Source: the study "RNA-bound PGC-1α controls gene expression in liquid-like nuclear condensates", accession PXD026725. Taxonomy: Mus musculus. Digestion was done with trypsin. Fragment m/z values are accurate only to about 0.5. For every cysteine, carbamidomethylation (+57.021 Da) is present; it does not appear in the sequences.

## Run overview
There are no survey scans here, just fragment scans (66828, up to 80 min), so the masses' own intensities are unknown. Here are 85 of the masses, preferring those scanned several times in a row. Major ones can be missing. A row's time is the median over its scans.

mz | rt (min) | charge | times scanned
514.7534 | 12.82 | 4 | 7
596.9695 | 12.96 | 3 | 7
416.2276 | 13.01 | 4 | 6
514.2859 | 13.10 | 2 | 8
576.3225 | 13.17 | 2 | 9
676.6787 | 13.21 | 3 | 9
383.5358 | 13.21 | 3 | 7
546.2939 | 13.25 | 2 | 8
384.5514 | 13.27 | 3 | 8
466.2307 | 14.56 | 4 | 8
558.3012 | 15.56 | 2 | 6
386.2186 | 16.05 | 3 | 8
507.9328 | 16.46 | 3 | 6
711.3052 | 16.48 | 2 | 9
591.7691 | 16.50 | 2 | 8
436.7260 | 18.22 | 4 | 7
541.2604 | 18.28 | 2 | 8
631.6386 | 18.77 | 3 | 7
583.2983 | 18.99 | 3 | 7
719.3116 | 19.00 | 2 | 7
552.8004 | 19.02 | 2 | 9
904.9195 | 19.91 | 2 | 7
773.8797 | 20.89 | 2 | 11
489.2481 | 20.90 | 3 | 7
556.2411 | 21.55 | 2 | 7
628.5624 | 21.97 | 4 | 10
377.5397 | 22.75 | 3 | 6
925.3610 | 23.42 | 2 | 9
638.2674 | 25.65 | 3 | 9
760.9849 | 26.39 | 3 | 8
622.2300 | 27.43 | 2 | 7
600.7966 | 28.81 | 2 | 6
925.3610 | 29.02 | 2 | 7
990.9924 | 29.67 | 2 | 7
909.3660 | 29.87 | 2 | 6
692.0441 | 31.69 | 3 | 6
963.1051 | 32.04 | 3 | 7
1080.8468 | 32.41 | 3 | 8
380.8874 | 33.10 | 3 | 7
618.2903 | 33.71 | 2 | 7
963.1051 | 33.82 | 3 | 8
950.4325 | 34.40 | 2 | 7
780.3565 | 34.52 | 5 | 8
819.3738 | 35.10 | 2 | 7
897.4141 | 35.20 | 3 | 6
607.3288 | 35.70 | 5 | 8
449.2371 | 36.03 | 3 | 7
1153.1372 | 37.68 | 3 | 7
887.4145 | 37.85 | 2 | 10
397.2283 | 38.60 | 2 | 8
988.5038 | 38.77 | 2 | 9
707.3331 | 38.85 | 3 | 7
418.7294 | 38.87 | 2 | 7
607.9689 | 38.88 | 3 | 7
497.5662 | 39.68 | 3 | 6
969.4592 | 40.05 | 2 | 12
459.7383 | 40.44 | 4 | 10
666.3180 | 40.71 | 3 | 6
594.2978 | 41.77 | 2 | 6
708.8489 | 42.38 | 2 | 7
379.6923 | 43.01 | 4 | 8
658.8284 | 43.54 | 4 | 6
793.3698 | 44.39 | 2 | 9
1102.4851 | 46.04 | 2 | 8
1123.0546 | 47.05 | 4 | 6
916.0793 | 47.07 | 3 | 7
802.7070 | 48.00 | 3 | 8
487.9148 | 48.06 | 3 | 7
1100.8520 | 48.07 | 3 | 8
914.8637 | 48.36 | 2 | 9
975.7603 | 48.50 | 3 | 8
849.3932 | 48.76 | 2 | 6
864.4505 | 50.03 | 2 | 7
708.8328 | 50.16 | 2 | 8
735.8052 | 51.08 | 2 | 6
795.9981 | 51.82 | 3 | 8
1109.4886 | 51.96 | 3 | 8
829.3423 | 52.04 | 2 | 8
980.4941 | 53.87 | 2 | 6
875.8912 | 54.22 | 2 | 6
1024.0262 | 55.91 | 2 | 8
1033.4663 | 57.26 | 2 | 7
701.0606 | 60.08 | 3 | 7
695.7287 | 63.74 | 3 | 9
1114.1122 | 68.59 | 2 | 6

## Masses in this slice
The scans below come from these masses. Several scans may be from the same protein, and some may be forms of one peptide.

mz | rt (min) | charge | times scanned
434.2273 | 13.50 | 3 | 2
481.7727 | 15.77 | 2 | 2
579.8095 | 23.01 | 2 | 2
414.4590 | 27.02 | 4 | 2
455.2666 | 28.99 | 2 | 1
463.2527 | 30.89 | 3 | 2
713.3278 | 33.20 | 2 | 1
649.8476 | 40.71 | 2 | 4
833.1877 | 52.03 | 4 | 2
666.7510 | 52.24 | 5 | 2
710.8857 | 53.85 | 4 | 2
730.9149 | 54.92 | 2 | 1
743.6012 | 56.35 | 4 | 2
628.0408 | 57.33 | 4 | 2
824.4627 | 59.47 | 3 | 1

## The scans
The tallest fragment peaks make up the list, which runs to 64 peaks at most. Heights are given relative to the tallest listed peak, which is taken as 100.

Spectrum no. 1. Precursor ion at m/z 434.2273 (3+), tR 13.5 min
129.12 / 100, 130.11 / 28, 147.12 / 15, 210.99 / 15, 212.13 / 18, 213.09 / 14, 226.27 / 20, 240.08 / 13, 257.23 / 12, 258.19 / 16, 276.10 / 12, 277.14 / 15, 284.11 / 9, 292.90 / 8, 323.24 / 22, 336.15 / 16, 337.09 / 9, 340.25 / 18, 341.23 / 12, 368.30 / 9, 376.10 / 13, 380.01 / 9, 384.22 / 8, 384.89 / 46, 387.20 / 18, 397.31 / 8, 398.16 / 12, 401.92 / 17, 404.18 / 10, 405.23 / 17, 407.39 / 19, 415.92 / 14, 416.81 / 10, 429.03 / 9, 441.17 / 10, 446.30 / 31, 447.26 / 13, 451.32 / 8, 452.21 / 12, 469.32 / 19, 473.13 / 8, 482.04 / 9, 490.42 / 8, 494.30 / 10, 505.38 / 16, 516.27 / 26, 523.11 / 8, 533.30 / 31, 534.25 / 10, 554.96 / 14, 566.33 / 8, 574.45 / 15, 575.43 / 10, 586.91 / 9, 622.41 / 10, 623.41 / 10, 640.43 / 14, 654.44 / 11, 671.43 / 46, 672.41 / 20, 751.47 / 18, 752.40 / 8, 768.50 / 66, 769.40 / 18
Proposed peptide: KGAM[Oxidation]EPPKGNQK
Match probability: 0.99
Close rivals: nothing close
Interpreted peaks:
- y1-H2O or b3++, 129.12
- y1, 147.12
- b3 or y2-H2O, 257.23
- y6++, 336.15
- y7++, 384.89
- b4-NH3, 387.20
- b4, 404.18
- y4, 446.30
- y4 iso1, 447.26
- b5-NH3, 516.27
- y9++, 523.11
- b5, 533.30
- b5 iso1, 534.25
- y5, 574.45
- y11++, 586.91
- y6, 671.43
- y6 iso1, 672.41
- y7, 768.50
- y7 iso1, 769.40

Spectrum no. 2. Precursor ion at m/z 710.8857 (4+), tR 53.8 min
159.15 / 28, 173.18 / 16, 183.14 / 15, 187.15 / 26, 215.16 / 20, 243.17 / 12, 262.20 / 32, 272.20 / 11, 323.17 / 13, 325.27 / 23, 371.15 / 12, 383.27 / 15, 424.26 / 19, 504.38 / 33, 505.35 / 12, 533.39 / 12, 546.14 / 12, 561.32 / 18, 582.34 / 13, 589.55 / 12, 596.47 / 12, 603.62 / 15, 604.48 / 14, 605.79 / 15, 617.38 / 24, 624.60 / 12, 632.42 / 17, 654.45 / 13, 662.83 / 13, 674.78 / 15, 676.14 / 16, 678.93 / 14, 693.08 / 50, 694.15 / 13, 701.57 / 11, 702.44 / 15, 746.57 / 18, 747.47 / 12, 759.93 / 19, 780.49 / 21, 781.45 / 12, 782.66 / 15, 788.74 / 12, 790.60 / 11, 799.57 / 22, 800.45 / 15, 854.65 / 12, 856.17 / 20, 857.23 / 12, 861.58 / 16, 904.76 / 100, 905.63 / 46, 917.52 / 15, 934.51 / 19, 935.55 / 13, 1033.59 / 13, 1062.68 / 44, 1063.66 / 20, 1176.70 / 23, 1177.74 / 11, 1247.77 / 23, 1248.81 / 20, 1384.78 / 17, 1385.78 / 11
Proposed peptide: LTWYKNQVPINVHANPGKYIIESR
Match probability: 0.99
Close rivals: nothing close
Interpreted peaks:
- immonium W, 159.15
- a2, 187.15
- b2, 215.16
- y2, 262.20
- b3-H2O, 383.27
- y4, 504.38
- y4 iso1, 505.35
- y16+++, 603.62
- y5, 617.38
- y11++, 624.60
- y12++, 693.08
- y6, 780.49
- y6 iso1, 781.45
- y14-H2O++, 790.60
- y14++, 799.57
- y15++, 856.17
- y16++, 904.76
- b7-NH3, 917.52
- b7, 934.51
- b7 iso1, 935.55
- b8, 1033.59
- y9, 1062.68
- y9 iso1, 1063.66
- y10, 1176.70
- y10 iso1, 1177.74
- y11, 1247.77
- y11 iso1, 1248.81
- y12, 1384.78
- y12 iso1, 1385.78

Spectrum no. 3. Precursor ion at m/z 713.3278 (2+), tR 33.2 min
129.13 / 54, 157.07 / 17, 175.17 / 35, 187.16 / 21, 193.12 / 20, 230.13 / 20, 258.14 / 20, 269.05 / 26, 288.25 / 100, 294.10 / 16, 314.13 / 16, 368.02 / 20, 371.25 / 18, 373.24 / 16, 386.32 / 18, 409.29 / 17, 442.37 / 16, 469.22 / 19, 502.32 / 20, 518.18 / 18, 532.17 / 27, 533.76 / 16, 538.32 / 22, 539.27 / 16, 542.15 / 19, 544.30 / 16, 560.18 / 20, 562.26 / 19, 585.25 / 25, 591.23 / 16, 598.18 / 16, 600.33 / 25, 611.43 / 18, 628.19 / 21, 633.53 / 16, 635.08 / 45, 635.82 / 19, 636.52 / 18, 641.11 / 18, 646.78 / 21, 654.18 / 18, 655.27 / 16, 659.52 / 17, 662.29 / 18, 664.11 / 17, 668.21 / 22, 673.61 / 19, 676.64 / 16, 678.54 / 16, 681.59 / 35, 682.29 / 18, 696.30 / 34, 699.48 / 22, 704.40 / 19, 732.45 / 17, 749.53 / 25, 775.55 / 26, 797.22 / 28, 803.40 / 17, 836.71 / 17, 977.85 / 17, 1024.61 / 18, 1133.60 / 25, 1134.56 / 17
Proposed peptide: unknown

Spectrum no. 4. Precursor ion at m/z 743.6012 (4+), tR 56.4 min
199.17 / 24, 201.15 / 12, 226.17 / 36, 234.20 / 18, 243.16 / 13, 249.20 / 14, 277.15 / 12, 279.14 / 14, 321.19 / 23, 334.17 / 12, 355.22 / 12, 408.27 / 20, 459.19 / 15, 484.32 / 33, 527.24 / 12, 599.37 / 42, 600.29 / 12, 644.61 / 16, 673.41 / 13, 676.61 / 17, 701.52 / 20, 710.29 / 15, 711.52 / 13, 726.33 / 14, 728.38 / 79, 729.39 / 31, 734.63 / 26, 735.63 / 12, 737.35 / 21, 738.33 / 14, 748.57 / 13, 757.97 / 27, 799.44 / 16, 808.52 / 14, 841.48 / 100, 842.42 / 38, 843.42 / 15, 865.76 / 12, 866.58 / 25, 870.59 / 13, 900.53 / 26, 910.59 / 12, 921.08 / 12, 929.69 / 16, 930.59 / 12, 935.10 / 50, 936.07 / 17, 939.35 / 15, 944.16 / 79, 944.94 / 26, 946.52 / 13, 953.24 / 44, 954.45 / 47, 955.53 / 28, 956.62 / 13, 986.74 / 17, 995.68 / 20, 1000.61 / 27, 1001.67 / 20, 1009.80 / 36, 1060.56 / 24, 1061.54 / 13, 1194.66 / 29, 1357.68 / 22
Proposed peptide: KTASAYDYGYSHGLTDSSLLLEDYSSK
Match probability: 0.99
Close rivals: nothing close
Interpreted peaks:
- y2, 234.20
- y3, 321.19
- b5, 459.19
- y4, 484.32
- y5, 599.37
- y5 iso1, 600.29
- b13++, 701.52
- y6, 728.38
- b7, 737.35
- b14++, 757.97
- b15-H2O++, 799.44
- b15++, 808.52
- y7, 841.48
- y7 iso1, 842.42
- b8, 900.53
- b18-H2O++, 944.16
- b18++, 953.24
- y8, 954.45
- y8 iso1, 955.53
- b19-H2O++, 1000.61
- b19++, 1009.80

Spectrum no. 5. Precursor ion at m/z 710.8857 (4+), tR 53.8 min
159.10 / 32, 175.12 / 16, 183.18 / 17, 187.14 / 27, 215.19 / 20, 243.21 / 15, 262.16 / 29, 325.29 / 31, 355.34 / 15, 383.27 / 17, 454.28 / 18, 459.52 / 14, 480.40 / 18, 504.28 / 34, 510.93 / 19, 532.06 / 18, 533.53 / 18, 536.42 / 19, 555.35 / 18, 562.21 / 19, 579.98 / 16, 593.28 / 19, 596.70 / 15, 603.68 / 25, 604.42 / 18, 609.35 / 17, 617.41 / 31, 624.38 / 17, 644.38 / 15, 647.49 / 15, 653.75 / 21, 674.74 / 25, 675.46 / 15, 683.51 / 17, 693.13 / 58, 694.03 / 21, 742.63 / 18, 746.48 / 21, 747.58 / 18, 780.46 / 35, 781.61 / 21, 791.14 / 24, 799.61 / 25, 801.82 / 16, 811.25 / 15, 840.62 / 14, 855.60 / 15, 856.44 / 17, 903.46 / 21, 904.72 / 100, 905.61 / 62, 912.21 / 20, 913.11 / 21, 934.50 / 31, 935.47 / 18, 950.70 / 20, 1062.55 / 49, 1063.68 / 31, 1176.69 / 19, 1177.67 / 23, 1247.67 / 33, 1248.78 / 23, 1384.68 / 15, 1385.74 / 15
The same precursor as scan 2 and at about the same time. Shared peaks include that scan's y11, y11++, y12, y12++, y14++, y15++, y16++ and y16+++.
Proposed peptide: LTWYKNQVPINVHANPGKYIIESR
Match probability: 0.99
Close rivals: nothing close
Interpreted peaks:
- immonium W, 159.10
- y1, 175.12
- a2, 187.14
- b2, 215.19
- y2, 262.16
- b3-H2O, 383.27
- y4, 504.28
- y9++ or b13+++, 532.06
- y14+++, 533.53
- y16+++, 603.68
- y5, 617.41
- y11++, 624.38
- y12++, 693.13
- y13++, 742.63
- y6, 780.46
- y6 iso1, 781.61
- y14++, 799.61
- y15++, 856.44
- y16++, 904.72
- b7, 934.50
- b7 iso1, 935.47
- y9, 1062.55
- y9 iso1, 1063.68
- y10, 1176.69
- y11, 1247.67
- y11 iso1, 1248.78
- y12, 1384.68
- y12 iso1, 1385.74

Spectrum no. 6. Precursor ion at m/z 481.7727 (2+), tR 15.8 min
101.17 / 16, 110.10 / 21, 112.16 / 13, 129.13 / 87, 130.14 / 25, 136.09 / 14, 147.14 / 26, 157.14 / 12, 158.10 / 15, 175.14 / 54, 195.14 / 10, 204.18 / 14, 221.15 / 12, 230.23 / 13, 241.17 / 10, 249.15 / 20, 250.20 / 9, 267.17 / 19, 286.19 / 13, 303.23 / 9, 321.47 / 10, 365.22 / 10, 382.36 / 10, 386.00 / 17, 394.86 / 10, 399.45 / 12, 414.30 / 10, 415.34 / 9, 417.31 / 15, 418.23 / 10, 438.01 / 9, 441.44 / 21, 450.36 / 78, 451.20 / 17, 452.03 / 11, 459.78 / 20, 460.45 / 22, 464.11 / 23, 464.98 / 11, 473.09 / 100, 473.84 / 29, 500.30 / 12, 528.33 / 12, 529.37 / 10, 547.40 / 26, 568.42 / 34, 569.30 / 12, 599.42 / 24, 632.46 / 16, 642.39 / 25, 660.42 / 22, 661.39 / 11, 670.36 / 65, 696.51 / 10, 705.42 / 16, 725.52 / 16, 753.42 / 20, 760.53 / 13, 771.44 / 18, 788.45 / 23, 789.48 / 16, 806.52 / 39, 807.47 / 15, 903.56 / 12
Proposed peptide: RTTSTLQR
Match probability: 0.85
Close rivals: nothing close
Interpreted peaks:
- a1, 129.13
- y1-H2O, 157.14
- y1-NH3, 158.10
- y1, 175.14
- a2, 230.23
- b2-NH3, 241.17
- y2-NH3, 286.19
- y2, 303.23
- prec-H2O++, 473.09
- y4-NH3, 500.30
- b5, 547.40
- b6-H2O, 642.39
- b6, 660.42
- b6 iso1, 661.39
- y6, 705.42
- b7-NH3, 771.44
- b7, 788.45
- y7, 806.52
- y7 iso1, 807.47

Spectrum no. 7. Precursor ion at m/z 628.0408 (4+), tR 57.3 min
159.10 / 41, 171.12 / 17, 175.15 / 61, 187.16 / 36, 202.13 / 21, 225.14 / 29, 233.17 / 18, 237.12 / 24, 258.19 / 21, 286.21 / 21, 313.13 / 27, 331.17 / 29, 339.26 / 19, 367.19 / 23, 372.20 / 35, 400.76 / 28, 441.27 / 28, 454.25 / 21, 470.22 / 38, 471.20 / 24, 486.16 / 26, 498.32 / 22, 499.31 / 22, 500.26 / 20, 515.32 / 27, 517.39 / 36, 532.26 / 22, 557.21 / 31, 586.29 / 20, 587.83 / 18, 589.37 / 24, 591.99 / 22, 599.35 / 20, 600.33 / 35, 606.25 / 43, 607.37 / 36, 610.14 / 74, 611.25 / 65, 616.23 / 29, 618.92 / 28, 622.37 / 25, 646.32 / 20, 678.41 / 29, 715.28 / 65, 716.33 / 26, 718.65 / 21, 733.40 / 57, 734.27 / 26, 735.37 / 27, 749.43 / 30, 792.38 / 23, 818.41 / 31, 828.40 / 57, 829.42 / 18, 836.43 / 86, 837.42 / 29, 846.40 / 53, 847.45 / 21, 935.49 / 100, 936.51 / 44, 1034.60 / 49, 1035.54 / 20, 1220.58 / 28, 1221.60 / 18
Proposed peptide: GTCHYFANKYSFWLTTVEER
Match probability: 0.85
Close rivals: nothing close
Interpreted peaks:
- y1, 175.15
- y2-H2O, 286.21
- y4-NH3, 515.32
- y8++, 517.39
- y4, 532.26
- y5-NH3, 616.23
- y19+++, 818.41

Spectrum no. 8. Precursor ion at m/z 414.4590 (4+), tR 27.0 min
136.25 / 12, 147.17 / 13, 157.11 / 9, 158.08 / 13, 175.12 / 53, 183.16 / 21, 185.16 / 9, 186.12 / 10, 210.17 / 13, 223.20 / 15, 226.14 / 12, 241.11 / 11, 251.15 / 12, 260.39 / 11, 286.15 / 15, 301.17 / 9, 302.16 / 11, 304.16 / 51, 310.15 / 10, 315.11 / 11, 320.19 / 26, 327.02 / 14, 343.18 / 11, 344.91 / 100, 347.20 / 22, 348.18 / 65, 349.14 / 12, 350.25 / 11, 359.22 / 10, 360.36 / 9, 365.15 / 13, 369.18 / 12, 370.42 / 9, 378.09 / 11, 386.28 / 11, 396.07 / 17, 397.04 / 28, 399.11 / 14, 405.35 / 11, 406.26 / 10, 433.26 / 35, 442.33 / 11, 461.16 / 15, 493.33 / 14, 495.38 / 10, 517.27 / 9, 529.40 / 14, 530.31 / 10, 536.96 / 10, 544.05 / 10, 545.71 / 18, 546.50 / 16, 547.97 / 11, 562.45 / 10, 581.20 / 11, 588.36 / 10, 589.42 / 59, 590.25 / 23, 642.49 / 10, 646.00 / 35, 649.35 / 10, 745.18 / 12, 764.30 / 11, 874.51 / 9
Proposed peptide: QVHISGIRDSEEER
Match probability: 0.99
Close rivals: nothing close
Interpreted peaks:
- y1-H2O, 157.11
- y1, 175.12
- b3++, 183.16
- b2-H2O, 210.17
- y2-H2O, 286.15
- y2, 304.16
- b3-H2O, 347.20
- b3-NH3, 348.18
- b3, 365.15
- y3, 433.26
- y7++ or b4-NH3, 461.16
- y8++, 517.27
- y9++, 545.71
- y10++, 589.42
- y11++, 646.00
- y5, 649.35
- y6, 764.30

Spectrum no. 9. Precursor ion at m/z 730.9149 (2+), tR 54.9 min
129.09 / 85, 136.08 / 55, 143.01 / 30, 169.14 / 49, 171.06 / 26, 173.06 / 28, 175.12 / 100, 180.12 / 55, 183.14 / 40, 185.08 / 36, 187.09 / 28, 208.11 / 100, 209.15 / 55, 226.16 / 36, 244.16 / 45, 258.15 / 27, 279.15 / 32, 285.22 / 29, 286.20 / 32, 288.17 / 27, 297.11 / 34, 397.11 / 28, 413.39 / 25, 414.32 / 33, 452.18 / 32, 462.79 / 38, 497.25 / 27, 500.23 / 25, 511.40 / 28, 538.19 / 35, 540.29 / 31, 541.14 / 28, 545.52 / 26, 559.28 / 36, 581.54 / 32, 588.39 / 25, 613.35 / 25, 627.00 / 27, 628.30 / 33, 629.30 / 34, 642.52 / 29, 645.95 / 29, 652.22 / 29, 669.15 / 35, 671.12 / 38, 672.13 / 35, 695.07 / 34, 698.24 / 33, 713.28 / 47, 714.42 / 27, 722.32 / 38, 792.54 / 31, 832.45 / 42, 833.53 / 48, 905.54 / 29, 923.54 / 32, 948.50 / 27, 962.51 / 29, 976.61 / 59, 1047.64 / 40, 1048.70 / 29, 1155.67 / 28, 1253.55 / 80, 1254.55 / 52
Proposed peptide: GLNEAAIVNKYLR
Match probability: 0.99
Close rivals: nothing close
Interpreted peaks:
- immonium Y, 136.08
- a2, 143.01
- b2, 171.06
- y1, 175.12
- b3, 285.22
- y2, 288.17
- b4-NH3, 397.11
- b4, 414.32
- y11++, 645.95
- b7-NH3, 652.22
- prec-H2O++, 722.32
- y6, 792.54
- y7, 905.54
- y8, 976.61
- y9, 1047.64
- y9 iso1, 1048.70
- b11-H2O, 1155.67

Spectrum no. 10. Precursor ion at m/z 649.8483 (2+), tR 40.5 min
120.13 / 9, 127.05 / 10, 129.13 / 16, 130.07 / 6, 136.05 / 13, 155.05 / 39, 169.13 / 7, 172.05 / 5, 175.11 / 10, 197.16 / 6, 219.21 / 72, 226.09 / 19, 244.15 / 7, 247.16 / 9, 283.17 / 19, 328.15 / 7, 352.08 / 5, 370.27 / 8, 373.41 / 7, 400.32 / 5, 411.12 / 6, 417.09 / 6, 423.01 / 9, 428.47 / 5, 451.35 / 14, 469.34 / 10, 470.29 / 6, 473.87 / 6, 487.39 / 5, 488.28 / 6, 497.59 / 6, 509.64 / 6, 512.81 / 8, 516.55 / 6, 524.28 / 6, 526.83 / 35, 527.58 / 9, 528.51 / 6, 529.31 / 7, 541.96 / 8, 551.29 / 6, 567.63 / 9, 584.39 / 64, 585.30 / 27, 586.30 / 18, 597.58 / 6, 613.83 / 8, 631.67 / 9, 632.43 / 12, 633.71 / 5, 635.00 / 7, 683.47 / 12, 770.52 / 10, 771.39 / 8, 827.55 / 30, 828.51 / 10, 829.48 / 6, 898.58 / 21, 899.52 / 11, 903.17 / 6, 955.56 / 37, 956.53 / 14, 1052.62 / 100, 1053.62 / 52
Proposed peptide: [Acetyl]-M[Oxidation]GPGQAGGALLLR
Match probability: 0.99
Close rivals: nothing close
Interpreted peaks:
- y1, 175.11
- a2, 219.21
- b2, 247.16
- y11++, 526.83
- b5, 529.31
- y8, 770.52
- y9, 898.58
- y9 iso1, 899.52
- y10, 955.56
- y10 iso1, 956.53
- y11, 1052.62
- y11 iso1, 1053.62

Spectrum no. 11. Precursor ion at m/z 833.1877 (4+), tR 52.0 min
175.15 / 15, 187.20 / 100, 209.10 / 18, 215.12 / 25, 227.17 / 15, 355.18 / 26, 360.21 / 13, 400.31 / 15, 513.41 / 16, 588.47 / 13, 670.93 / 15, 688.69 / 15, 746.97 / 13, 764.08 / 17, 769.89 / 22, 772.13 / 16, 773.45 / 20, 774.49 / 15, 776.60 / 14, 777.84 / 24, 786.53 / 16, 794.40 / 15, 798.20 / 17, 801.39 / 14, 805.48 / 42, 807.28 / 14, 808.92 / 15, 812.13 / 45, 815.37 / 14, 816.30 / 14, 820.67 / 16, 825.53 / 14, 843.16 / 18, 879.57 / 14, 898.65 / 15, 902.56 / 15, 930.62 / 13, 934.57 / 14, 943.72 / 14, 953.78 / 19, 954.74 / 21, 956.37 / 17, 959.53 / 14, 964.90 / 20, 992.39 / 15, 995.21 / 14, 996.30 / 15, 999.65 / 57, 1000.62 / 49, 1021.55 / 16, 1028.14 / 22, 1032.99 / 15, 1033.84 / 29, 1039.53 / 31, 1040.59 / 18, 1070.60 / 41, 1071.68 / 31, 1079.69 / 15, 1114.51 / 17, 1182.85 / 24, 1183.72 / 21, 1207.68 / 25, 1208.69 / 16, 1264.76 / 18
Proposed peptide: TLEETQTYHGKLNEDHLLHAPEFIIKPR
Match probability: 0.99
Close rivals: nothing close
Interpreted peaks:
- y1, 175.15
- a2, 187.20
- b2, 215.12
- y3, 400.31
- y4, 513.41
- y6, 773.45
- y7, 902.56
- y16++, 964.90
- y8, 999.65
- y17++, 1021.55
- y26+++, 1039.53
- y9, 1070.60
- y9 iso1, 1071.68
- y20++, 1182.85
- y10, 1207.68
- y10 iso1, 1208.69

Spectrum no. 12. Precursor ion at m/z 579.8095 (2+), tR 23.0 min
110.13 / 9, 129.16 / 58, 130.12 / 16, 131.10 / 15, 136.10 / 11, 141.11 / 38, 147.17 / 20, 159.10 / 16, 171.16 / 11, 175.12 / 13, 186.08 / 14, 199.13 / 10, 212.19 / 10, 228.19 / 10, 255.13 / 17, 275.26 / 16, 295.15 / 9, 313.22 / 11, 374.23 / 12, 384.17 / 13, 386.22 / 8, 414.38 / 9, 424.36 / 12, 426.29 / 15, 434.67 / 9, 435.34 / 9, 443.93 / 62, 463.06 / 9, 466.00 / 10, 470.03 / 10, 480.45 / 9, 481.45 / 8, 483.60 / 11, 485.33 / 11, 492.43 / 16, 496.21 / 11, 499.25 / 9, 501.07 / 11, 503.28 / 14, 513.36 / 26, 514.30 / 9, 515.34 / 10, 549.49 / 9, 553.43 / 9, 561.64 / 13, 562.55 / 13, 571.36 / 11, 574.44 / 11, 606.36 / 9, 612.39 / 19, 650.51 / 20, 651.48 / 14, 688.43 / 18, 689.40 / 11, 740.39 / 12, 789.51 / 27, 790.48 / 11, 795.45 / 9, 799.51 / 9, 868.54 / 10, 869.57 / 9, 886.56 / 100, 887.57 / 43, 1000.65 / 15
Proposed peptide: QAEAAKGEVQK
Match probability: 0.70
Close rivals: nothing close
Interpreted peaks:
- y1-H2O, 129.16
- y1, 147.17
- y2, 275.26
- y3, 374.23
- y9++, 480.45
- y4-H2O, 485.33
- y4, 503.28
- y6, 688.43
- y6 iso1, 689.40

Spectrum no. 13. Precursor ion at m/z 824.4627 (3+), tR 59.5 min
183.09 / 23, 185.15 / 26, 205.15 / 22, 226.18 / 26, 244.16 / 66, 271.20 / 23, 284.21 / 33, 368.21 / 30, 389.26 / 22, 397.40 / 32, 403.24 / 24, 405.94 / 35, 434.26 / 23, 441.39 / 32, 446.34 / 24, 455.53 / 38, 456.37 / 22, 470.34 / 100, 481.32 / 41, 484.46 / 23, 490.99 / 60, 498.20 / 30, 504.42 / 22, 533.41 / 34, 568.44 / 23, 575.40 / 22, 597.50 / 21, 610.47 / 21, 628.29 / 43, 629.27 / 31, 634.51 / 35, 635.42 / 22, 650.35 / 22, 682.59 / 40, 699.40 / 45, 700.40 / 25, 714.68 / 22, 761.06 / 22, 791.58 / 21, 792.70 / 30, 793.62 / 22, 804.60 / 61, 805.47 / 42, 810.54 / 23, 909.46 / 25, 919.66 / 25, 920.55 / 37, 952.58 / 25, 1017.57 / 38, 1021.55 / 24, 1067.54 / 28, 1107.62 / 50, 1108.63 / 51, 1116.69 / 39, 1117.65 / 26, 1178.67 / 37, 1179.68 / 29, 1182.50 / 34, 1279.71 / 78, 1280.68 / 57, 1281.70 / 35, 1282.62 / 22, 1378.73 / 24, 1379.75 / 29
Proposed peptide: RNPLSNKVALVTASTDGIGFAIAR
Match probability: 0.99
Close rivals: nothing close
Interpreted peaks:
- b2, 271.20
- b3, 368.21
- b7++, 405.94
- b8++, 455.53
- b4, 481.32
- b9++, 490.99
- b5, 568.44
- y6, 634.51
- y8, 804.60
- b7, 810.54
- b8, 909.46
- b18++ or y9, 919.66
- y19++ or a9, 952.58
- b20++, 1021.55
- y11, 1107.62
- y12, 1178.67
- y12 iso1, 1179.68
- y13, 1279.71
- y13 iso1, 1280.68
- y14, 1378.73

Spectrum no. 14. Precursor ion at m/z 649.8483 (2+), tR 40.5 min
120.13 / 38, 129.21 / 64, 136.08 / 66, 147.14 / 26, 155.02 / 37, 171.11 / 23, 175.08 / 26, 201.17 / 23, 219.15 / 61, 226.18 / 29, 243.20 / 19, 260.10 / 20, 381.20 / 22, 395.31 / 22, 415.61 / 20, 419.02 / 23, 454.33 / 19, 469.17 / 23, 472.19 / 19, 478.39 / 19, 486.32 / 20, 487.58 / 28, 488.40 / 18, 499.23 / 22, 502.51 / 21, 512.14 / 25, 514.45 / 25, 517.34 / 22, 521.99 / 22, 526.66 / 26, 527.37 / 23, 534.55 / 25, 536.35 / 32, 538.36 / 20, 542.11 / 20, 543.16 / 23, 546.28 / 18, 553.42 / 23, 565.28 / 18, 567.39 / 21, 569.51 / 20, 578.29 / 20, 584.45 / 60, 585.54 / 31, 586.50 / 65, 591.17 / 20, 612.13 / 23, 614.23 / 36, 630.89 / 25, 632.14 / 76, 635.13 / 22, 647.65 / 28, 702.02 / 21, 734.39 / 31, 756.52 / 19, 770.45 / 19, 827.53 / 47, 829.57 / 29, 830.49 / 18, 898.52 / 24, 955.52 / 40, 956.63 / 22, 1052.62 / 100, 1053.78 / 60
Same precursor as scan 10 and at about the same time. Recurring here: scan 10's y1, y8, y10 and y11.
Proposed peptide: [Acetyl]-M[Oxidation]GPGQAGGALLLR
Match probability: 0.98
Close rivals: nothing close
Interpreted peaks:
- y1, 175.08
- a2, 219.15
- y10++, 478.39
- b5-NH3, 512.14
- y4, 514.45
- y5-H2O, 567.39
- y8, 770.45
- y9 or b10, 898.52
- y10, 955.52
- y10 iso1, 956.63
- y11, 1052.62
- y11 iso1, 1053.78

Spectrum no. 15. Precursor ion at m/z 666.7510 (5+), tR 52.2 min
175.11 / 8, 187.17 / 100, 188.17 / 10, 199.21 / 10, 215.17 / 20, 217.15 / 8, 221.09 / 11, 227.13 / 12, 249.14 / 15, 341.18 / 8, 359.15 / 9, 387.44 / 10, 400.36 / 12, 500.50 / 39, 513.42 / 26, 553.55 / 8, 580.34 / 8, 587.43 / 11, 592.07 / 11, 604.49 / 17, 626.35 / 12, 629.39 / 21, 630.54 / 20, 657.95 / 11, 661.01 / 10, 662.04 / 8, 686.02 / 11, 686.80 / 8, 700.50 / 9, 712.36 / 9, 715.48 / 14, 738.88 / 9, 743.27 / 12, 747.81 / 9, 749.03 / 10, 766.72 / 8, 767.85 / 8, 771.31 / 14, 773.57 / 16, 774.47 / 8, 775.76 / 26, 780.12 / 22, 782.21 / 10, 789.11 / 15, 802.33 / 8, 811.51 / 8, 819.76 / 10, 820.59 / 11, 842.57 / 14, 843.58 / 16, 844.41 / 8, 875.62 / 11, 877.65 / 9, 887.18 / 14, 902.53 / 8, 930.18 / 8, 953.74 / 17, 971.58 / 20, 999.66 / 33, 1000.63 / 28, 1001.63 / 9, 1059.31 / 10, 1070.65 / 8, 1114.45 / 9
Same neutral mass as scan 11, at another charge and at about the same time. Shared peaks include scan 11's b2, y1, y3, y4, y6, y7, y8 and y9.
Proposed peptide: TLEETQTYHGKLNEDHLLHAPEFIIKPR
Match probability: 0.99
Close rivals: nothing close
Interpreted peaks:
- y1, 175.11
- a2, 187.17
- b2, 215.17
- y6++, 387.44
- y3, 400.36
- y8++, 500.50
- y4, 513.42
- y10++, 604.49
- y5, 626.35
- y11++, 661.01
- y6, 773.57
- y6 iso1, 774.47
- y14++, 843.58
- y7, 902.53
- y8, 999.66
- y9, 1070.65
- y19++, 1114.45

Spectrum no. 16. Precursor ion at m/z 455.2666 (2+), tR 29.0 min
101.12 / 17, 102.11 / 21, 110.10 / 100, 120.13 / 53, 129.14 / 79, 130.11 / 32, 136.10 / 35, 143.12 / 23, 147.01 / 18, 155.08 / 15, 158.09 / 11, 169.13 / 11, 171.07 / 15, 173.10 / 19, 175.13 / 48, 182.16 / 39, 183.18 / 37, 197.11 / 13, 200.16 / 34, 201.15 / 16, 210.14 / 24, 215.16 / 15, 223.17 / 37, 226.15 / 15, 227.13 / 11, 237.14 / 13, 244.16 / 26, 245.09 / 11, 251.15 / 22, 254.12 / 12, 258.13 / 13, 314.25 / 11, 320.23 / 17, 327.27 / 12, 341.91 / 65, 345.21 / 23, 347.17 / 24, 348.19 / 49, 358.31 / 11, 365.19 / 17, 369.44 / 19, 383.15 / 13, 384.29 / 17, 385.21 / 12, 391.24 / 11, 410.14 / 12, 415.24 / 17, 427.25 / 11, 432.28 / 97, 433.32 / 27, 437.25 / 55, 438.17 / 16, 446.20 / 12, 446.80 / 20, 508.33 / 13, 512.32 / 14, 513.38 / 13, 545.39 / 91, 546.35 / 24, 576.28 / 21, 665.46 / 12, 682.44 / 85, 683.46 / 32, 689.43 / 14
Proposed peptide: QVHISGIR
Match probability: 0.99
Close rivals: nothing close
Interpreted peaks:
- a1, 101.12
- immonium H, 110.10
- y1-NH3, 158.09
- y1, 175.13
- a2, 200.16
- b2-H2O, 210.14
- y3-H2O, 327.27
- y6++, 341.91
- y3, 345.21
- b3-H2O, 347.17
- b3-NH3, 348.19
- b3, 365.19
- y7++, 391.24
- y4-NH3, 415.24
- y4, 432.28
- y4 iso1, 433.32
- prec-H2O++, 446.20
- y5, 545.39
- y5 iso1, 546.35
- y6, 682.44
- y6 iso1, 683.46

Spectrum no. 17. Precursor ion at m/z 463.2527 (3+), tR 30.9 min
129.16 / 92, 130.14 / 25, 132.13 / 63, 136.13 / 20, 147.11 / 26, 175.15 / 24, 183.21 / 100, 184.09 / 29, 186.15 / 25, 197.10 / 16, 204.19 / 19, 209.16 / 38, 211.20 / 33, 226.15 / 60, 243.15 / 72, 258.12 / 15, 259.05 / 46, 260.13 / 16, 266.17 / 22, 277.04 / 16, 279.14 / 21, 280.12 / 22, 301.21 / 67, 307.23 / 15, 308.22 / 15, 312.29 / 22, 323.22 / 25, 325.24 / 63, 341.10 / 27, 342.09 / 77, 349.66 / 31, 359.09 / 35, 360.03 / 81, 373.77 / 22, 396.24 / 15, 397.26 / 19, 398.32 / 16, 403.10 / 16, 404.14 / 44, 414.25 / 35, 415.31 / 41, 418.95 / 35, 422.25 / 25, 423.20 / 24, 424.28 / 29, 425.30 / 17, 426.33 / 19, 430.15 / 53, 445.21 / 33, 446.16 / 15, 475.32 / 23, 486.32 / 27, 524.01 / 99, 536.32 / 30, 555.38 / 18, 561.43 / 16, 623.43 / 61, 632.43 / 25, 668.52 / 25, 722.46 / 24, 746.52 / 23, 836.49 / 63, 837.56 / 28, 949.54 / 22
Proposed peptide: NQVPINVHANPGK
Match probability: 0.99
Close rivals: nothing close
Interpreted peaks:
- y1-H2O, 129.16
- y1, 147.11
- y2-H2O, 186.15
- y2, 204.19
- b2-NH3, 226.15
- b2, 243.15
- y3, 301.21
- y6++, 312.29
- b3, 342.09
- y10+++, 349.66
- y4-H2O, 397.26
- y4, 415.31
- y8++, 418.95
- b4-NH3, 422.25
- y9++, 475.32
- y5, 486.32
- y10++, 524.01
- y6, 623.43
- y7, 722.46
- y8, 836.49
- y8 iso1, 837.56
- y9, 949.54

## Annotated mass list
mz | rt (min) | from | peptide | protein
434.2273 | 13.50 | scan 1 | KGAM[Oxidation]EPPKGNQK | Myom1
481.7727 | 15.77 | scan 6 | RTTSTLQR | Myom1
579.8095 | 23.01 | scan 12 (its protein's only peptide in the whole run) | QAEAAKGEVQK (uncertain) | Odad4, if the peptide is right (rests on one peptide)
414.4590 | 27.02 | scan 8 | QVHISGIRDSEEER | Myom1
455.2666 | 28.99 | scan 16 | QVHISGIR | Myom1
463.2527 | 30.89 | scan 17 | NQVPINVHANPGK | Myom1
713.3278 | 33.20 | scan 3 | unknown | -
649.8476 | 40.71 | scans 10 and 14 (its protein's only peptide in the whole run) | [Acetyl]-M[Oxidation]GPGQAGGALLLR | Itga2 (rests on one peptide)
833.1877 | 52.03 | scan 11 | TLEETQTYHGKLNEDHLLHAPEFIIKPR | Myom1
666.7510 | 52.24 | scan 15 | TLEETQTYHGKLNEDHLLHAPEFIIKPR | Myom1
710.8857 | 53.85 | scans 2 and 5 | LTWYKNQVPINVHANPGKYIIESR | Myom1
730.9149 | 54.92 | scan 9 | GLNEAAIVNKYLR | Myom1
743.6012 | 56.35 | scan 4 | KTASAYDYGYSHGLTDSSLLLEDYSSK | Myom1
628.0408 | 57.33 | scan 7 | GTCHYFANKYSFWLTTVEER | -
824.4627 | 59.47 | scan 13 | RNPLSNKVALVTASTDGIGFAIAR | Dhrs4

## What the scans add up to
- Scans 1, 2, 4, 5, 6, 8, 9, 11, 15, 16 and 17: 9 peptides of Myomesin-1 (Myom1, Q62234). These scans cover residues 96-122, 156-169, 206-213, 238-265, 289-312, 1071-1083 and 1654-1665 of its 1667 residues.